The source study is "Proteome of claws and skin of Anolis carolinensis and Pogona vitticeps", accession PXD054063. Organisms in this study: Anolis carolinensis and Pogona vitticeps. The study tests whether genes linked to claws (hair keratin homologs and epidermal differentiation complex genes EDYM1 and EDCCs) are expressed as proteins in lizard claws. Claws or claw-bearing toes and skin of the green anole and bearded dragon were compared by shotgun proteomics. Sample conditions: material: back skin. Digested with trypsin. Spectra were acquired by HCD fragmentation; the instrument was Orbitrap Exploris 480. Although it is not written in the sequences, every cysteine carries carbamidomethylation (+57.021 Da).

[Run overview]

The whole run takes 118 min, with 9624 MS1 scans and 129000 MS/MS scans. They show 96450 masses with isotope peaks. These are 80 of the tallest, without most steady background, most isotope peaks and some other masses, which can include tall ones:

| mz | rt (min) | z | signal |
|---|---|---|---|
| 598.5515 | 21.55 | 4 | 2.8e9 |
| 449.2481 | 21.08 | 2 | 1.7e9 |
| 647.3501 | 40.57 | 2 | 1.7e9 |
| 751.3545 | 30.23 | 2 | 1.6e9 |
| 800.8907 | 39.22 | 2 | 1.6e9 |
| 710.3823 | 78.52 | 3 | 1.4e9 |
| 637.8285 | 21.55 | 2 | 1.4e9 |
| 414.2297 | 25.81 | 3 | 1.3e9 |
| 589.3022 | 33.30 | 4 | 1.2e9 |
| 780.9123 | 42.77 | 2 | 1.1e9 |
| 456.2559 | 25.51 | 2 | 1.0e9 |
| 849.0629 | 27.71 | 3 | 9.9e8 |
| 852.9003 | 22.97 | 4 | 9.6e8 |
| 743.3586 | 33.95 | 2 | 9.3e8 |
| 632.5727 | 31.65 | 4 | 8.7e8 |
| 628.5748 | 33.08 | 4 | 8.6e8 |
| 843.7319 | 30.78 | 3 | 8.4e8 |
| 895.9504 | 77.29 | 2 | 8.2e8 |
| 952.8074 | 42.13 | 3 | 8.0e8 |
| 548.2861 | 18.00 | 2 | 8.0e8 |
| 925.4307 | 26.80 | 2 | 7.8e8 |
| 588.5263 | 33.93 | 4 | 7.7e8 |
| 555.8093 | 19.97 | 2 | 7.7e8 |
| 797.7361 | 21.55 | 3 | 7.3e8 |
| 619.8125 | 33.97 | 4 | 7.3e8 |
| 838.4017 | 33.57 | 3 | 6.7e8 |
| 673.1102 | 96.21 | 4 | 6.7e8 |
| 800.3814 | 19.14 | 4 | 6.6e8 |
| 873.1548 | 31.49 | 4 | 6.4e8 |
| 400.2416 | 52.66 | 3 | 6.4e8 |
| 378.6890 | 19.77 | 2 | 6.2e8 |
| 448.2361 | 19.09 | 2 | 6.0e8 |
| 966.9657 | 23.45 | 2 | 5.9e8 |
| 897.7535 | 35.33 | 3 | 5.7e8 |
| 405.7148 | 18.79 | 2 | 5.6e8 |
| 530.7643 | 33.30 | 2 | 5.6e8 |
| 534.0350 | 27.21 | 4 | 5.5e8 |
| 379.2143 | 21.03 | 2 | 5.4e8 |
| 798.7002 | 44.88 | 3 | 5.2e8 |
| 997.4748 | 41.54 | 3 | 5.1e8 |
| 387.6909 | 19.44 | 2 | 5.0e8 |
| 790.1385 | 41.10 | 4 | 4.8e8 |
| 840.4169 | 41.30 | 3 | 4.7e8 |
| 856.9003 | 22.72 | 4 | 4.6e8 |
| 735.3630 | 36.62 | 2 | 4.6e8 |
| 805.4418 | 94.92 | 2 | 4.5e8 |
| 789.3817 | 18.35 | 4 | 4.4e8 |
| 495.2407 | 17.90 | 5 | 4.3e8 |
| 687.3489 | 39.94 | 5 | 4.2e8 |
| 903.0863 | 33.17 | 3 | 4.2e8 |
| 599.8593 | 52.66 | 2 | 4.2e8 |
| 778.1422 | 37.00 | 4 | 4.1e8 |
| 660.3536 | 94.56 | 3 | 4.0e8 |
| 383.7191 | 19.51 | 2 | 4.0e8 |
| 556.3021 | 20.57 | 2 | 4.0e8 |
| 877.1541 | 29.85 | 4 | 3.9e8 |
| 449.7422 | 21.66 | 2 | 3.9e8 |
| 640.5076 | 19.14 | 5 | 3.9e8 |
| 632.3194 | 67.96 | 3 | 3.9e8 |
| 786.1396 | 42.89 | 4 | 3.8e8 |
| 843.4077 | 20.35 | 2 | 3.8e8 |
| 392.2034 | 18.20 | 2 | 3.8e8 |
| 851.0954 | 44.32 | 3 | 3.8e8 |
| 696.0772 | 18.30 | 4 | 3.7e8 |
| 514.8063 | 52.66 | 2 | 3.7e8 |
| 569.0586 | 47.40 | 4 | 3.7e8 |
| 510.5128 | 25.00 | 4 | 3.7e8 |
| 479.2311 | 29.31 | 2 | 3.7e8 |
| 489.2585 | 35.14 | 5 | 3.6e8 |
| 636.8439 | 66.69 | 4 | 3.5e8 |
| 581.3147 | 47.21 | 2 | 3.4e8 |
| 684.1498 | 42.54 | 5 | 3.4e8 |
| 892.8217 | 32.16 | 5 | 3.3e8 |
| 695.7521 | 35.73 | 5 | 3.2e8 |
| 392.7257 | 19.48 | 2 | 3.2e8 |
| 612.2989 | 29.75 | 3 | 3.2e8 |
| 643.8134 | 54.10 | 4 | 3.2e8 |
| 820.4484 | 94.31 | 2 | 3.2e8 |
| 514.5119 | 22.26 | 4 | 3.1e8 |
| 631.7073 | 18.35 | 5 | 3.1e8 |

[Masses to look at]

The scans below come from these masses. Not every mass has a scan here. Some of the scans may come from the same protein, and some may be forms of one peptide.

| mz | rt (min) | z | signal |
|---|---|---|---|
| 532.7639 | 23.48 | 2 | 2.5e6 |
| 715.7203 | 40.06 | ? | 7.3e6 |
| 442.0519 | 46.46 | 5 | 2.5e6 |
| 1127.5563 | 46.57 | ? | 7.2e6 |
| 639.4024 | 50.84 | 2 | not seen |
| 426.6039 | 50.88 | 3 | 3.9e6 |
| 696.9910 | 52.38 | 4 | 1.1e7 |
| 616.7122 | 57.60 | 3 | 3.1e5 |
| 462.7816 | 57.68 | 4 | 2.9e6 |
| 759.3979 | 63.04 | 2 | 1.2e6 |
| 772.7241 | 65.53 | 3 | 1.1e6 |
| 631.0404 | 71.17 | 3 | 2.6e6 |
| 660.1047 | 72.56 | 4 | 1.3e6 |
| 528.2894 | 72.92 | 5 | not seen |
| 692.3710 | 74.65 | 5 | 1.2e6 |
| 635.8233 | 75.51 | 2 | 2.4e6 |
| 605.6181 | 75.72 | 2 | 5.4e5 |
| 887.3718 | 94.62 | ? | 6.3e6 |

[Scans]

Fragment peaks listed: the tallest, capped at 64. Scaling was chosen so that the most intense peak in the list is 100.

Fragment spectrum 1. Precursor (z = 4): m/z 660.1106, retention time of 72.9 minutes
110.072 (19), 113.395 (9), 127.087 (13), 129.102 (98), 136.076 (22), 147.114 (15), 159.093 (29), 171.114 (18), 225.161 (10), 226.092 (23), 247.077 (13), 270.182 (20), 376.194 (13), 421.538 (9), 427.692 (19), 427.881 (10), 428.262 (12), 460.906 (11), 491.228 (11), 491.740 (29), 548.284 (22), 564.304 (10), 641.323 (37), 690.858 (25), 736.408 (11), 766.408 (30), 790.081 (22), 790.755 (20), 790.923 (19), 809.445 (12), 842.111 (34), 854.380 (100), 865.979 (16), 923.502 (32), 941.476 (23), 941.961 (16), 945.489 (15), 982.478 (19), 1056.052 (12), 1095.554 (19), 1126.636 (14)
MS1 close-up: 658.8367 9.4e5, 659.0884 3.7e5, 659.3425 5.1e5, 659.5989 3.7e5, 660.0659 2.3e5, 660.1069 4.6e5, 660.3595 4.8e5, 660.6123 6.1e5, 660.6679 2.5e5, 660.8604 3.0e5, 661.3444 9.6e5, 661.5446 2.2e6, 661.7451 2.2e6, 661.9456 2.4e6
Labelled peaks:
| m/z | ion |
|---|---|
| 110.072 | Imm-H |
| 159.093 | Imm-W |
| 171.114 | b2 |
| 270.182 | b3 |
| 376.194 | y4 |
| 427.692 | y8²⁺ |
| 427.881 | y11³⁺ |
| 460.906 | y12³⁺ |
| 491.228 | y5 |
| 491.740 | y9²⁺ |
| 548.284 | y10²⁺ |
| 564.304 | b12-NH3²⁺ |
| 641.323 | y11²⁺ |
| 690.858 | y12²⁺ |
| 766.408 | y21³⁺ |
| 790.081 | y22³⁺ |
| 790.923 | y14²⁺ |
| 842.111 | y24³⁺ |
| 854.380 | y8 |
| 941.476 | y17²⁺ |
| 982.478 | y9 |
| 1056.052 | y19²⁺ |
| 1095.554 | y10 |
Call: LGVASVTKDSVSLVWLKPEHDGGSR (prob. 0.99)

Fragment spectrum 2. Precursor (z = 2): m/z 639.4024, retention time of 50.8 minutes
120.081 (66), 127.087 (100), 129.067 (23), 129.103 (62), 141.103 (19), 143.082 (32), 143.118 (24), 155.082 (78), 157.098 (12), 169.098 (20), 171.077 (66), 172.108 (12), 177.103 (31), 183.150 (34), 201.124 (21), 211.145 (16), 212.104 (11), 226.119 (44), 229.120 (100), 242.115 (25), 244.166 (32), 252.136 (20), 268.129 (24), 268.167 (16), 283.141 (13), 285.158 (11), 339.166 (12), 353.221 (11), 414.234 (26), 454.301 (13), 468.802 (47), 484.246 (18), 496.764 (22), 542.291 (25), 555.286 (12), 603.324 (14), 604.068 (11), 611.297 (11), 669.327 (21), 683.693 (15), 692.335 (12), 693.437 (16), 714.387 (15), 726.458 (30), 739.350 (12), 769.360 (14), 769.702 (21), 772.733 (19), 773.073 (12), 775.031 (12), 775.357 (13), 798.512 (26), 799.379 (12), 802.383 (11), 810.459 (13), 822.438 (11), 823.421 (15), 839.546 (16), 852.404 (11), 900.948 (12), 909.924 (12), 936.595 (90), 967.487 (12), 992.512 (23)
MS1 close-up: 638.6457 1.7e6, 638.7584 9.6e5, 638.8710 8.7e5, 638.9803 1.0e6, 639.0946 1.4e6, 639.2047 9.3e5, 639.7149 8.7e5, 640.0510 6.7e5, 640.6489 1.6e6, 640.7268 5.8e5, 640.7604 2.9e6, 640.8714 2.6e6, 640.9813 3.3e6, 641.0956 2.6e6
Labelled peaks:
| m/z | ion |
|---|---|
| 129.103 | y1-H2O |
| 201.124 | a2 |
| 229.120 | b2 |
| 244.166 | y2 |
| 454.301 | y4 |
| 468.802 | y9²⁺ |
| 726.458 | y7 |
| 839.546 | y8 |
| 936.595 | y9 |
Call: VEIPLSGKPLPK (prob. 0.90)

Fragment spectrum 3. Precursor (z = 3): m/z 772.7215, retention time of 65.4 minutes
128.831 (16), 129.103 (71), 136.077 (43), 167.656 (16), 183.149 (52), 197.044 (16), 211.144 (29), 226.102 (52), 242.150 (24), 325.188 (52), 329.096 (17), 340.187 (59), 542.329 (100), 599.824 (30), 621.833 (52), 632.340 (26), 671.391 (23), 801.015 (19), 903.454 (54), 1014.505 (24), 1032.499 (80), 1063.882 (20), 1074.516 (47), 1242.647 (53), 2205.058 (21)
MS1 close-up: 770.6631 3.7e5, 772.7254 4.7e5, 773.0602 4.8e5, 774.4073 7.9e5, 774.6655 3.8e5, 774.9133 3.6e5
Labelled peaks:
| m/z | ion |
|---|---|
| 129.103 | y1-H2O |
| 136.077 | Imm-Y |
| 183.149 | int(PI-CO) |
| 211.144 | int(PI) |
| 242.150 | b3 |
| 325.188 | int(PVQ) |
| 340.187 | int(EPI) |
| 542.329 | y5 |
| 621.833 | y11²⁺ |
| 632.340 | b6 |
| 903.454 | y8 |
| 1014.505 | y9-H2O |
| 1032.499 | y9 |
| 1074.516 | b11 |
| 1242.647 | y11 |
Call: VAAINYAGQGEPIEMTEPVQAK (prob. 0.90)

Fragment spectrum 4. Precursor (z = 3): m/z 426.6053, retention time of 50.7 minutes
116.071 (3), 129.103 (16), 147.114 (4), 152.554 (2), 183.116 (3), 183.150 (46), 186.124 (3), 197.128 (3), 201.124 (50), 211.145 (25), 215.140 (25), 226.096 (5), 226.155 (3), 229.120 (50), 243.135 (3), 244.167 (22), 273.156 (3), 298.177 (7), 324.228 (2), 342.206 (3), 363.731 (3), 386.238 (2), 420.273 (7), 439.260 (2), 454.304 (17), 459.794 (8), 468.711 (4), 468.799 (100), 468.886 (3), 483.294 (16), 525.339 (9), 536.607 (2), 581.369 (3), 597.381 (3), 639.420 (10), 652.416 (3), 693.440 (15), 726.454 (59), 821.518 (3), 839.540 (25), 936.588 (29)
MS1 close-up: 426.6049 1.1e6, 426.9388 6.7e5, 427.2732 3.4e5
Same neutral mass as scan 2, in a different charge state and at about the same time. Shared peaks include that scan's b2, y2, y4, y7, y8, y9 and y9²⁺.
Labelled peaks:
| m/z | ion |
|---|---|
| 129.103 | y1-H2O |
| 147.114 | y1 |
| 183.150 | int(IP-CO) |
| 186.124 | int(GK) |
| 201.124 | a2 |
| 211.145 | int(IP) |
| 215.140 | int(EI-CO) |
| 226.155 | y2-H2O |
| 229.120 | b2 |
| 243.135 | int(EI) |
| 244.167 | y2 |
| 273.156 | int(SGK) |
| 298.177 | int(PLS) |
| 324.228 | int(IPL) |
| 342.206 | b3 |
| 363.731 | y7²⁺ |
| 420.273 | y8²⁺ |
| 439.260 | b4 |
| 454.304 | y4 |
| 459.794 | y9-H2O²⁺ |
| 468.799 | y9²⁺ |
| 483.294 | int(PLSGK) |
| 525.339 | y10²⁺ |
| 639.420 | y6 |
| 726.454 | y7 |
| 839.540 | y8 |
| 936.588 | y9 |
Call: VEIPLSGKPLPK (prob. 0.90)

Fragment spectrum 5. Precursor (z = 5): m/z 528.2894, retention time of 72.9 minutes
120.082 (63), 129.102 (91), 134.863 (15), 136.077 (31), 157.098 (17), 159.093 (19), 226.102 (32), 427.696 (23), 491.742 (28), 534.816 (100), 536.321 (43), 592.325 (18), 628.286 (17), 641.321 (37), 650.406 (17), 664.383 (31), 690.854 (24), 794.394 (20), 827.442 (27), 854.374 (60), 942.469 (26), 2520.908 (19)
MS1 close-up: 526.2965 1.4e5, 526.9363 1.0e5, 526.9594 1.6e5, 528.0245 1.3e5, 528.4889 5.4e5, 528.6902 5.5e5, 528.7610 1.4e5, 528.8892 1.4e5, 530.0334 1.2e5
Same neutral mass as scan 1, in a different charge state and at about the same time. The peaks in common include scan 1's y8, y8²⁺, y9²⁺, y11²⁺ and y12²⁺.
Labelled peaks:
| m/z | ion |
|---|---|
| 159.093 | Imm-W |
| 427.696 | y8²⁺ |
| 491.742 | y9²⁺ |
| 628.286 | y6 |
| 641.321 | y11²⁺ |
| 690.854 | y12²⁺ |
| 854.374 | y8 |
Call: LGVASVTKDSVSLVWLKPEHDGGSR (prob. 0.60); else something else (prob. 0.40)

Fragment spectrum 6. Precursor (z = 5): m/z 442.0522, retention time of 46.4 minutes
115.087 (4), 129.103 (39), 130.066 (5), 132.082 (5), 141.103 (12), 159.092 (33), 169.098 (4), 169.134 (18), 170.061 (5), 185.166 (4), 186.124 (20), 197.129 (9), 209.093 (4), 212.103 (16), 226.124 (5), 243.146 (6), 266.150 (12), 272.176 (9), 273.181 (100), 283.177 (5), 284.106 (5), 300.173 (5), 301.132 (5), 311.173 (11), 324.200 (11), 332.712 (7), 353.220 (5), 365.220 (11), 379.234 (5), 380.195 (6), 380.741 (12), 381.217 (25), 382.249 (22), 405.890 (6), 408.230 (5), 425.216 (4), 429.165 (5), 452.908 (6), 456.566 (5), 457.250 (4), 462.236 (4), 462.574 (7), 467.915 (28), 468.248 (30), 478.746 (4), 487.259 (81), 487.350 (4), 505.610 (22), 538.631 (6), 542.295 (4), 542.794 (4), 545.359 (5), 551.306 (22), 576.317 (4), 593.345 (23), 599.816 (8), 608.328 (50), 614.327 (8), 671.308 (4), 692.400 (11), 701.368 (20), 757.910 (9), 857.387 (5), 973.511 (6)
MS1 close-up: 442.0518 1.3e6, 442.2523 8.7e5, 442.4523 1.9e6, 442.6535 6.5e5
Labelled peaks:
| m/z | ion |
|---|---|
| 159.092 | Imm-W |
| 169.098 | b2-NH3 |
| 169.134 | int(PV-CO) |
| 186.124 | b2 |
| 197.129 | int(PV) |
| 212.103 | int(PN) |
| 243.146 | int(NK) |
| 266.150 | b3-NH3 |
| 272.176 | int(LW-CO) |
| 273.181 | y4²⁺ |
| 283.177 | b3 |
| 300.173 | int(LW) |
| 301.132 | int(WN) |
| 311.173 | int(VPN) |
| 365.220 | b4-NH3 |
| 381.217 | y6²⁺ |
| 382.249 | b4 |
| 405.890 | y10³⁺ |
| 429.165 | int(PDTD) |
| 467.915 | y11³⁺ |
| 468.248 | y11³⁺+i |
| 478.746 | y8-NH3²⁺ |
| 487.259 | y8²⁺ |
| 505.610 | y12³⁺ |
| 538.631 | y13³⁺ |
| 542.794 | y9-NH3²⁺ |
| 545.359 | y4 |
| 551.306 | y9²⁺ |
| 576.317 | b6-NH3 |
| 593.345 | b6 |
| 599.816 | y10-NH3²⁺ |
| 608.328 | y10²⁺ |
| 701.368 | y11²⁺ |
| 757.910 | y12²⁺ |
| 973.511 | y8 |
Call: GKPVPNVLWNKPDTDLRTR (prob. 0.99)

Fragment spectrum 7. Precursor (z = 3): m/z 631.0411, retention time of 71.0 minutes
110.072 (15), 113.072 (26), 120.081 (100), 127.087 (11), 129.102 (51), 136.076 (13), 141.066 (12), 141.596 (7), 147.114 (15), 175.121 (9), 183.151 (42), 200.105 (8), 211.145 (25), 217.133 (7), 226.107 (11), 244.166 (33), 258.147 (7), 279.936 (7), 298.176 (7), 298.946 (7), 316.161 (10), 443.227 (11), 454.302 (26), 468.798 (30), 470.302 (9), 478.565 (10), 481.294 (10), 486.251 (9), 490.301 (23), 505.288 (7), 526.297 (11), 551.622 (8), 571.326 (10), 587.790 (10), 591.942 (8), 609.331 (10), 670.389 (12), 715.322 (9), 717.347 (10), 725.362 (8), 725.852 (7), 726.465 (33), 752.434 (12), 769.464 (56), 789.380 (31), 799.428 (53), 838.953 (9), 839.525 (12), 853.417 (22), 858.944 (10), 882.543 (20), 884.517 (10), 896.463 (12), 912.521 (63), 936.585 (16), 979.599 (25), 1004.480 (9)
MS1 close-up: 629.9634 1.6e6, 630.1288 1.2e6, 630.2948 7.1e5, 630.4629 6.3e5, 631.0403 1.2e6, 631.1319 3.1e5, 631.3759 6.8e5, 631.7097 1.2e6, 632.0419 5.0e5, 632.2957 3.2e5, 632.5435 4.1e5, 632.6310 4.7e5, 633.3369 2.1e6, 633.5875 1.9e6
Compared with scan 4, the neutral mass is about 613.31 Da heavier. Shared peaks include that scan's y1, y2 and y4.
Labelled peaks:
| m/z | ion |
|---|---|
| 129.102 | y1-H2O |
| 147.114 | y1 |
| 244.166 | y2 |
| 258.147 | int(LSG) |
| 298.176 | int(PLS) |
| 316.161 | int(SGK(carb)) |
| 443.227 | b5 |
| 454.302 | y4 |
| 470.302 | int(LKVE) |
| 481.294 | y9-H2O²⁺ |
| 490.301 | y9²⁺ |
| 505.288 | b10²⁺ |
| 526.297 | int(PLSGK(carb)) |
| 571.326 | b6 |
| 670.389 | b7 |
| 752.434 | y7-NH3 |
| 769.464 | y7 |
| 799.428 | b8 |
| 882.543 | y8 |
| 884.517 | a9 |
| 912.521 | b9 |
| 979.599 | y9 |
Call: AGSNLKVEIPLSGK(carb)PLPK (prob. 0.90)

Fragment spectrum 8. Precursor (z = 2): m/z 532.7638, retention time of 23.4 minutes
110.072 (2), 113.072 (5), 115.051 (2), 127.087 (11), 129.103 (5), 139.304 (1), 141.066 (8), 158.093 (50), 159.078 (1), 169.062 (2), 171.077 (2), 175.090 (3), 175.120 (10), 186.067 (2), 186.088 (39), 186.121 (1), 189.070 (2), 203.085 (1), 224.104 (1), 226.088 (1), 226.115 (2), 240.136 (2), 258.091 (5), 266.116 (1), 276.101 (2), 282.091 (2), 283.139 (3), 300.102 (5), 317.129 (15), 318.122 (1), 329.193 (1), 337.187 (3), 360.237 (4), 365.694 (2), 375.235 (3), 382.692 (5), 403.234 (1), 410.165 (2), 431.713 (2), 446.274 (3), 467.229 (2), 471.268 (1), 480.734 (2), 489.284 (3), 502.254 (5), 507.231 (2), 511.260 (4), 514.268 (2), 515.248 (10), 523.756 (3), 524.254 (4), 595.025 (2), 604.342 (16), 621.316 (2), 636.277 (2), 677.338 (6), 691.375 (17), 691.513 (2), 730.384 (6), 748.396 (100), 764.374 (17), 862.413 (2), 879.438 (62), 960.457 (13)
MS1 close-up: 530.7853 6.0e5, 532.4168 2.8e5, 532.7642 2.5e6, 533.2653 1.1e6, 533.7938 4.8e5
Labelled peaks:
| m/z | ion |
|---|---|
| 141.066 | int(SA-H2O) |
| 158.093 | a2 |
| 159.078 | int(SA) |
| 169.062 | b2-NH3 |
| 175.090 | int(AM-CO) |
| 175.120 | y1 |
| 186.088 | b2 |
| 189.070 | int(MG) |
| 203.085 | int(AM) |
| 258.091 | int(MGS-H2O) |
| 276.101 | int(MGS) |
| 300.102 | b3-NH3 |
| 317.129 | b3 |
| 337.187 | y7-H2O²⁺ |
| 365.694 | y8-H2O²⁺ |
| 375.235 | y3 |
| 431.713 | y9-NH3²⁺ |
| 446.274 | y4 |
| 467.229 | y10-NH3²⁺ |
| 523.756 | parent-H2O²⁺ |
| 524.254 | parent-NH3²⁺ |
| 604.342 | y6 |
| 691.375 | y7 |
| 730.384 | y8-H2O |
| 748.396 | y8 |
| 862.413 | y9-NH3 |
| 879.438 | y9 |
Call: NAMGSASATVR (prob. 0.99)

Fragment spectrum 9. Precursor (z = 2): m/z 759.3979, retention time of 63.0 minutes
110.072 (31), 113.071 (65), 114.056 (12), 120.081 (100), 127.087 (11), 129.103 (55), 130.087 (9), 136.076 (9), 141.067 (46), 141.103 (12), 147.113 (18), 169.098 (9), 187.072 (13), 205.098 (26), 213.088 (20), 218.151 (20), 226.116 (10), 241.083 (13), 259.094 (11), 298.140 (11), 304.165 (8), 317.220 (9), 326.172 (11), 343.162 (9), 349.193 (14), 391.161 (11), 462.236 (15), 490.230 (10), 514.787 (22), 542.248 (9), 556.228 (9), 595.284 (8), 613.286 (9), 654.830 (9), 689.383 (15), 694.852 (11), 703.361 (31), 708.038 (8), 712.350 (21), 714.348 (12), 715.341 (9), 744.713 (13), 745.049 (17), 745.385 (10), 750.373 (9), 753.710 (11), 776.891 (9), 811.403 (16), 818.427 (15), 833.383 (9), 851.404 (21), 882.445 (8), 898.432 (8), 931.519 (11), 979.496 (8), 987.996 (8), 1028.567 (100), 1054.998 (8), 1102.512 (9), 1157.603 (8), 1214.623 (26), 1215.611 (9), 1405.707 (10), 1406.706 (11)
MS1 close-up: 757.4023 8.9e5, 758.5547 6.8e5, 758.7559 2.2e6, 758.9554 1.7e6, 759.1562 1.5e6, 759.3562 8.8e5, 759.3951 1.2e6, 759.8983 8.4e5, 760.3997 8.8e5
Labelled peaks:
| m/z | ion |
|---|---|
| 120.081 | Imm-F |
| 129.103 | y1-H2O |
| 130.087 | y1-NH3 |
| 147.113 | y1 |
| 205.098 | b2 |
| 218.151 | y2 |
| 304.165 | b3 |
| 317.220 | y3 |
| 343.162 | int(GVGE) |
| 462.236 | a5 |
| 490.230 | b5 |
| 514.787 | y10²⁺ |
| 542.248 | int(PLESD) |
| 613.286 | int(PLESDA) |
| 689.383 | y7 |
| 811.403 | b8-H2O |
| 818.427 | y8 |
| 898.432 | b9-H2O |
| 931.519 | y9 |
| 1028.567 | y10 |
| 1102.512 | b11 |
| 1157.603 | y11 |
| 1214.623 | y12 |
Call: FGVGEPLESDAVVAK (prob. 0.99)

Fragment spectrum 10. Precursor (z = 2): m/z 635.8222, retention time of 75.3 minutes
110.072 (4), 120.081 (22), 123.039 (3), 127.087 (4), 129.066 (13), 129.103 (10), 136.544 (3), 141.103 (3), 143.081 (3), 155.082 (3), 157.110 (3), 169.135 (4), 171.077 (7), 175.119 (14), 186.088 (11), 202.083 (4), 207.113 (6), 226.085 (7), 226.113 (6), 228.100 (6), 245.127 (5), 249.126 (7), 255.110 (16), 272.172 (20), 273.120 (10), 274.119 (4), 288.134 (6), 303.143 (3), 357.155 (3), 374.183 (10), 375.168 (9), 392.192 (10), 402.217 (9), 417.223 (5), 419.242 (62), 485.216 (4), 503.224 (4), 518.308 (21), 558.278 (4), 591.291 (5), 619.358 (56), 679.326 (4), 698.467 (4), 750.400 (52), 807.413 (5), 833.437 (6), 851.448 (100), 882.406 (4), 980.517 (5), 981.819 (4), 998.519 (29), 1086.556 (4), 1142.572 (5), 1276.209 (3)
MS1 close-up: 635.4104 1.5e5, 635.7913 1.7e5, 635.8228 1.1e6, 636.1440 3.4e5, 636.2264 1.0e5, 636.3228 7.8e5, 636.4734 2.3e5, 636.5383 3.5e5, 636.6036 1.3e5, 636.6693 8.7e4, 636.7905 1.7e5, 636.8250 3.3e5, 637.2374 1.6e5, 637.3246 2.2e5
Labelled peaks:
| m/z | ion |
|---|---|
| 120.081 | Imm-F |
| 129.066 | b2 |
| 157.110 | y1-H2O |
| 175.119 | y1 |
| 186.088 | b3 |
| 202.083 | int(GGS) |
| 245.127 | a4 |
| 249.126 | int(FT) |
| 255.110 | b4-H2O |
| 273.120 | b4 |
| 402.217 | y3-NH3 |
| 417.223 | y7-H2O²⁺ |
| 419.242 | y3 |
| 503.224 | b6-H2O |
| 518.308 | y4 |
| 591.291 | y11-H2O²⁺ |
| 619.358 | y5 |
| 750.400 | y6 |
| 833.437 | y7-H2O |
| 851.448 | y7 |
| 998.519 | y8 |
| 1142.572 | y10 |
Call: AGGSFTMTVPFR (prob. 0.99)

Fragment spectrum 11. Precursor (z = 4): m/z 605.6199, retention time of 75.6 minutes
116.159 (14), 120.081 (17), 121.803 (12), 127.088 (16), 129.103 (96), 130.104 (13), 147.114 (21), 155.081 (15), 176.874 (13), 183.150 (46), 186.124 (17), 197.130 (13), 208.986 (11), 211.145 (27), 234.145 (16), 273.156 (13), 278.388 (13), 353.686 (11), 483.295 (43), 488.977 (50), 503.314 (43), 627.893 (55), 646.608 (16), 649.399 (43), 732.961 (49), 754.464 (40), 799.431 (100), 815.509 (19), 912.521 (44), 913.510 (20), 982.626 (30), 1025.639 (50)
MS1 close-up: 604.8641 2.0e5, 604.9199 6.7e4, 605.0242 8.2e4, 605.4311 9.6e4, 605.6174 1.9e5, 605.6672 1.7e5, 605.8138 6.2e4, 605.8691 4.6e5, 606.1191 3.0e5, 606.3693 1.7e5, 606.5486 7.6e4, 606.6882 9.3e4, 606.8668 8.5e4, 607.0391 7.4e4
Labelled peaks:
| m/z | ion |
|---|---|
| 129.103 | y1-H2O |
| 130.104 | y1-H2O+i |
| 147.114 | y1 |
| 234.145 | y2 |
| 273.156 | int(SGK) |
| 483.295 | int(PLSGK) |
| 503.314 | y14³⁺ |
| 649.399 | y12²⁺ |
| 754.464 | y14²⁺ |
| 799.431 | b8 |
| 815.509 | y7 |
| 912.521 | b9 |
| 1025.639 | y9 |
Call: AGSNLKVEIPLSGKPLPK(carb)VTLSK (prob. 0.35); else something else (prob. 0.65)

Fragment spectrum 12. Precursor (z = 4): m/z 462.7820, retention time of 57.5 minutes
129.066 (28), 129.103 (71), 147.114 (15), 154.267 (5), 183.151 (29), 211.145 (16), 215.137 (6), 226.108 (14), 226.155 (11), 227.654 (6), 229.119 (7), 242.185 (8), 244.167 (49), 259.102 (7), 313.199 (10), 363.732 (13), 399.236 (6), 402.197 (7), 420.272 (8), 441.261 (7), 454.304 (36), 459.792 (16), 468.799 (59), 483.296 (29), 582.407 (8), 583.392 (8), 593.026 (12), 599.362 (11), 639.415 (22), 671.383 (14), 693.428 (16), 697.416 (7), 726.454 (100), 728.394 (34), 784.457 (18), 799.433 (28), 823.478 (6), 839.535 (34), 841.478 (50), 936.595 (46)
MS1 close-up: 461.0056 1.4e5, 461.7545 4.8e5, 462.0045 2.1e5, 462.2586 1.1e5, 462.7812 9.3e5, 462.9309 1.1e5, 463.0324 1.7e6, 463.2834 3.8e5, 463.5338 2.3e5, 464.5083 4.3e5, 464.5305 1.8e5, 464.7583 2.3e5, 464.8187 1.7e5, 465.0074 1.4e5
Relative to scan 7, this peptide measures about 43.00 Da lighter. The peaks in common include scan 7's b8, y1, y2 and y4. Shifted by that mass, divided by the ion's charge: scan 7's y7 to 726.454, y8 to 839.535, y9 to 936.595, y9²⁺ to 468.799.
Labelled peaks:
| m/z | ion |
|---|---|
| 129.066 | b2 |
| 129.103 | y1-H2O |
| 147.114 | y1 |
| 183.151 | int(IP-CO) |
| 211.145 | int(IP) |
| 226.155 | y2-H2O |
| 227.654 | y4²⁺ |
| 229.119 | int(VE) |
| 242.185 | int(LK) |
| 244.167 | y2 |
| 259.102 | int(GSN) |
| 363.732 | y7²⁺ |
| 420.272 | y8²⁺ |
| 454.304 | y4 |
| 459.792 | y9-H2O²⁺ |
| 468.799 | y9²⁺ |
| 483.296 | int(PLSGK) |
| 582.407 | y5 |
| 593.026 | y17³⁺ |
| 639.415 | y6 |
| 726.454 | y7 |
| 799.433 | b8 |
| 839.535 | y8 |
| 936.595 | y9 |
Call: AGSNLKVEIPLSGKPLPK (prob. 0.99)

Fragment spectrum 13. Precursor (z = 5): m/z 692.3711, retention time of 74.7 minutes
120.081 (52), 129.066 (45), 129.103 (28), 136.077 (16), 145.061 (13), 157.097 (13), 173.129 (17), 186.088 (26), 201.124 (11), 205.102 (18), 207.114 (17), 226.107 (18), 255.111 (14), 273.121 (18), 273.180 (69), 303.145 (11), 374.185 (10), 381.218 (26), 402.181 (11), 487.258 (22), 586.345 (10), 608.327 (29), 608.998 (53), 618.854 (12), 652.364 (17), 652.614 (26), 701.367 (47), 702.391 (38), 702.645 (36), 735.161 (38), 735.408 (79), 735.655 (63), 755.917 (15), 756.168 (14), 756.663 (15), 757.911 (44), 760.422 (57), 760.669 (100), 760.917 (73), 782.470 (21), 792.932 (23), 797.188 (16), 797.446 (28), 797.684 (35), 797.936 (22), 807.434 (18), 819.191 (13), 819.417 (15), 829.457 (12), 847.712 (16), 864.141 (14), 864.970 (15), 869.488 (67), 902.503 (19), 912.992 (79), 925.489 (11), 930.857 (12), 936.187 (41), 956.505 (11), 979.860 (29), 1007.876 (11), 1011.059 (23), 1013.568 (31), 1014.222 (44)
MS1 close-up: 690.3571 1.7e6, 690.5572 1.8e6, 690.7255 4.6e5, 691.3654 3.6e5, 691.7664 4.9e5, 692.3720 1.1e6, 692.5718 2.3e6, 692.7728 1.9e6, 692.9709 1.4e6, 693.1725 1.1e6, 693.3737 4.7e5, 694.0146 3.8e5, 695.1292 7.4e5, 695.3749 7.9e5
Against scan 6, this peptide measures about 1251.59 Da heavier. Recurring here: scan 6's y4²⁺, y6²⁺, y8²⁺, y10²⁺, y11²⁺ and y12²⁺.
Labelled peaks:
| m/z | ion |
|---|---|
| 120.081 | Imm-F |
| 129.066 | b2 |
| 145.061 | int(GS) |
| 173.129 | int(TV-CO) |
| 186.088 | b3 |
| 201.124 | int(TV) |
| 255.111 | b4-H2O |
| 273.121 | b4 |
| 273.180 | y4²⁺ |
| 381.218 | y6²⁺ |
| 402.181 | b5-H2O |
| 487.258 | y8²⁺ |
| 586.345 | int(PFRGK) |
| 608.327 | y10²⁺ |
| 608.998 | y15³⁺ |
| 701.367 | y11²⁺ |
| 757.911 | y12²⁺ |
| 869.488 | y22³⁺ |
| 902.503 | y23³⁺ |
| 912.992 | y15²⁺ |
| 936.187 | y24³⁺ |
| 979.860 | y25³⁺ |
| 1011.059 | y17²⁺ |
Call: AGGSFTMTVPFRGKPVPNVLWNKPDTDLRTR (prob. 0.99)

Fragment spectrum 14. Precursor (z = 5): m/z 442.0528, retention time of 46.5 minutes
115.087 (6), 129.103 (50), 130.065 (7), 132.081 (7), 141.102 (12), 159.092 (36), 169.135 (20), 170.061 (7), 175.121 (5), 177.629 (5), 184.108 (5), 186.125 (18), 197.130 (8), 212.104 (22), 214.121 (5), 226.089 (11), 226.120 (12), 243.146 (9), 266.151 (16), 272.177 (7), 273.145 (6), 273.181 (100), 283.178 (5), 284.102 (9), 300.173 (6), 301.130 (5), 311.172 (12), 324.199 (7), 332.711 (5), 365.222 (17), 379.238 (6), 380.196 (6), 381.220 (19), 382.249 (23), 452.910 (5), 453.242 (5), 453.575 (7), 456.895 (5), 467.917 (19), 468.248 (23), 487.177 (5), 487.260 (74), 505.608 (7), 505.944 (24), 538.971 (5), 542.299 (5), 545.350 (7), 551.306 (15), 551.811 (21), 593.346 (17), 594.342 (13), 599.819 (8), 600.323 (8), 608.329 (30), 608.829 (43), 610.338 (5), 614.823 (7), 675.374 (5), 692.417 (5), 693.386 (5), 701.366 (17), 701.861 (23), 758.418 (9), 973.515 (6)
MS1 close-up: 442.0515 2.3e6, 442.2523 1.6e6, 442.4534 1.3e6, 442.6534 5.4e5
The same precursor as scan 6 and at about the same time. Recurring here: scan 6's y6²⁺, y8, y8²⁺, y9²⁺, y10²⁺, y11²⁺, y11³⁺ and y12³⁺.
Labelled peaks:
| m/z | ion |
|---|---|
| 159.092 | Imm-W |
| 169.135 | int(PV-CO) |
| 175.121 | y1 |
| 184.108 | int(PN-CO) |
| 186.125 | b2 |
| 197.130 | int(PV) |
| 212.104 | int(PN) |
| 214.121 | int(NV) |
| 243.146 | int(NK) |
| 266.151 | b3-NH3 |
| 272.177 | int(LW-CO) |
| 273.181 | y4²⁺ |
| 283.178 | b3 |
| 300.173 | int(LW) |
| 301.130 | int(WN) |
| 311.172 | int(VPN) |
| 365.222 | b4-NH3 |
| 381.220 | y6²⁺ |
| 382.249 | b4 |
| 467.917 | y11³⁺ |
| 468.248 | y11³⁺+i |
| 487.260 | y8²⁺ |
| 505.608 | y12³⁺ |
| 542.299 | y9-H2O²⁺ |
| 545.350 | y4 |
| 551.306 | y9²⁺ |
| 551.811 | y9²⁺+i |
| 593.346 | b6 |
| 599.819 | y10-NH3²⁺ |
| 600.323 | y10-NH3²⁺+i |
| 608.329 | y10²⁺ |
| 608.829 | y10²⁺+i |
| 610.338 | int(PNVLW) |
| 675.374 | b7-NH3 |
| 692.417 | b7 |
| 701.366 | y11²⁺ |
| 701.861 | y11²⁺+i |
| 973.515 | y8 |
Call: GKPVPNVLWNKPDTDLRTR (prob. 0.90)

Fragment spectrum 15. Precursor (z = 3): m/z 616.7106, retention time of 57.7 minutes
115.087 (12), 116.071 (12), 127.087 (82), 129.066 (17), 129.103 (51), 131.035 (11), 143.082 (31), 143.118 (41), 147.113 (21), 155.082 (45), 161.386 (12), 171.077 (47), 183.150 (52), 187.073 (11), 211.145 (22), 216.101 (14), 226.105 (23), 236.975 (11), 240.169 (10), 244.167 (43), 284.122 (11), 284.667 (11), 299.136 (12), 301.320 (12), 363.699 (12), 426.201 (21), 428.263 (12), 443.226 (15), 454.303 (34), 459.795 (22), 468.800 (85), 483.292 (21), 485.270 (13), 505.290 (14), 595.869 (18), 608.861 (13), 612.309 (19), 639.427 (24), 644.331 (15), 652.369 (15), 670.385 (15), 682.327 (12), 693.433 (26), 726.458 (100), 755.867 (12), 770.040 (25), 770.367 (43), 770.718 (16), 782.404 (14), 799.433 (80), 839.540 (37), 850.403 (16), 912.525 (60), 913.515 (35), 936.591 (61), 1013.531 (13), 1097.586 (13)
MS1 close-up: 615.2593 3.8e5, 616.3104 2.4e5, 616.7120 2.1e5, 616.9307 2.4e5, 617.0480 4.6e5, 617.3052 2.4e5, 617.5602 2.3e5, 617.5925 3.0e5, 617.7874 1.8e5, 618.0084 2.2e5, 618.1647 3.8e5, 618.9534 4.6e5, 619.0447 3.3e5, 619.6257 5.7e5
The same neutral mass as scan 12, in a different charge state and at about the same time. The peaks in common include that scan's y1, y2, y4, y6, y7, y8, y9 and y9²⁺.
Labelled peaks:
| m/z | ion |
|---|---|
| 129.066 | b2 |
| 129.103 | y1-H2O |
| 147.113 | y1 |
| 183.150 | int(IP-CO) |
| 211.145 | int(IP) |
| 216.101 | b3 |
| 244.167 | y2 |
| 426.201 | b5-NH3 |
| 443.226 | b5 |
| 454.303 | y4 |
| 459.795 | y9-H2O²⁺ |
| 468.800 | y9²⁺ |
| 483.292 | int(PLSGK) |
| 505.290 | b10²⁺ |
| 639.427 | y6 |
| 670.385 | b7 |
| 726.458 | y7 |
| 782.404 | b8-NH3 |
| 799.433 | b8 |
| 839.540 | y8 |
| 912.525 | b9 |
| 936.591 | y9 |
Call: AGSNLKVEIPLSGKPLPK (prob. 0.90)

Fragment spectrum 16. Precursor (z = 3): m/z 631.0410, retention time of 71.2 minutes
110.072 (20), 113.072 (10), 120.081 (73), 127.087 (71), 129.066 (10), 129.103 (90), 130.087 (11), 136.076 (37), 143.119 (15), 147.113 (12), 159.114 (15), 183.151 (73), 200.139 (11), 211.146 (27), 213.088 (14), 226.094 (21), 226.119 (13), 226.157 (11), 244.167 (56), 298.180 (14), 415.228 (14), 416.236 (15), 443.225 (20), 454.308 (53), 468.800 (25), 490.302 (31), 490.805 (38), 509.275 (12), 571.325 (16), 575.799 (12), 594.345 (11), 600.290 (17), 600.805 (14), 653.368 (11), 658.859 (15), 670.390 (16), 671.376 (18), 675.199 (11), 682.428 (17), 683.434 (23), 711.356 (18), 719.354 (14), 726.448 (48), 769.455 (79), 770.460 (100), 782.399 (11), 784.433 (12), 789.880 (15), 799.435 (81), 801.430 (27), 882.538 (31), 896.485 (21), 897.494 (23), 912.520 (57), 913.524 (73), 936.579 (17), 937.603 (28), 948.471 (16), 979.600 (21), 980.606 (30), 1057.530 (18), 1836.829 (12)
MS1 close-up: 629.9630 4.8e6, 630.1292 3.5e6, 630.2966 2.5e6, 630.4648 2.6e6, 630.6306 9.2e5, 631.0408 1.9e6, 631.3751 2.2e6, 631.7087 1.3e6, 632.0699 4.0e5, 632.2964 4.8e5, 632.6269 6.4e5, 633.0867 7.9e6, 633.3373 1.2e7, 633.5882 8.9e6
The same precursor as scan 7 and at about the same time. The peaks in common include scan 7's b9, y1, y2, y4, y7, y8, y9 and y9²⁺.
Labelled peaks:
| m/z | ion |
|---|---|
| 129.066 | b2 |
| 129.103 | y1-H2O |
| 130.087 | y1-NH3 |
| 147.113 | y1 |
| 226.157 | y2-H2O |
| 244.167 | y2 |
| 298.180 | int(PLS) |
| 443.225 | b5 |
| 454.308 | y4 |
| 490.302 | y9²⁺ |
| 571.325 | b6 |
| 653.368 | b7-NH3 |
| 670.390 | b7 |
| 682.428 | y6 |
| 769.455 | y7 |
| 782.399 | b8-NH3 |
| 799.435 | b8 |
| 882.538 | y8 |
| 912.520 | b9 |
| 979.600 | y9 |
Call: AGSNLKVEIPLSGK(carb)PLPK (prob. 0.90)

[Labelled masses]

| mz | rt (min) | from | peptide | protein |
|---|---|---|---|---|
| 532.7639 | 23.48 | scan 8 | NAMGSASATVR | TTN |
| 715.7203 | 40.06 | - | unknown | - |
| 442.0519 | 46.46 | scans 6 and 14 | GKPVPNVLWNKPDTDLRTR | TTN |
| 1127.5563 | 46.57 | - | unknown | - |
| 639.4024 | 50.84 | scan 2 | VEIPLSGKPLPK | TTN |
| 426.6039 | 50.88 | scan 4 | VEIPLSGKPLPK | TTN |
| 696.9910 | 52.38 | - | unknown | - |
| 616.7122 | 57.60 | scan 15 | AGSNLKVEIPLSGKPLPK | TTN |
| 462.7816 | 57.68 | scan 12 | AGSNLKVEIPLSGKPLPK | TTN |
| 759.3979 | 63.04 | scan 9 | FGVGEPLESDAVVAK | TTN |
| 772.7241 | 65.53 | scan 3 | VAAINYAGQGEPIEMTEPVQAK | TTN |
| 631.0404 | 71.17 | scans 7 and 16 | AGSNLKVEIPLSGK(carb)PLPK | TTN |
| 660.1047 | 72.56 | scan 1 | LGVASVTKDSVSLVWLKPEHDGGSR | TTN |
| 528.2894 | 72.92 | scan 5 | LGVASVTKDSVSLVWLKPEHDGGSR (uncertain) | TTN, if the peptide is right |
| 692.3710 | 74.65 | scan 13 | AGGSFTMTVPFRGKPVPNVLWNKPDTDLRTR | TTN |
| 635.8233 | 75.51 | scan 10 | AGGSFTMTVPFR | TTN |
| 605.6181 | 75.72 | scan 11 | AGSNLKVEIPLSGKPLPK(carb)VTLSK (only a guess) | TTN, if the peptide is right |
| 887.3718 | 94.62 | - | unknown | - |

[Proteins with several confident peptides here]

- Scans 1, 2, 3, 4, 6, 7, 8, 9, 10, 12, 13, 14, 15 and 16: 9 peptides of Titin (TTN, A0ABM5EUM0). These scans cover residues 28273-28303, 28454-28478, 28563-28580, 29022-29032, 29119-29133 and 29315-29336 of its 35318 residues. Scans 5 and 11 may belong here too.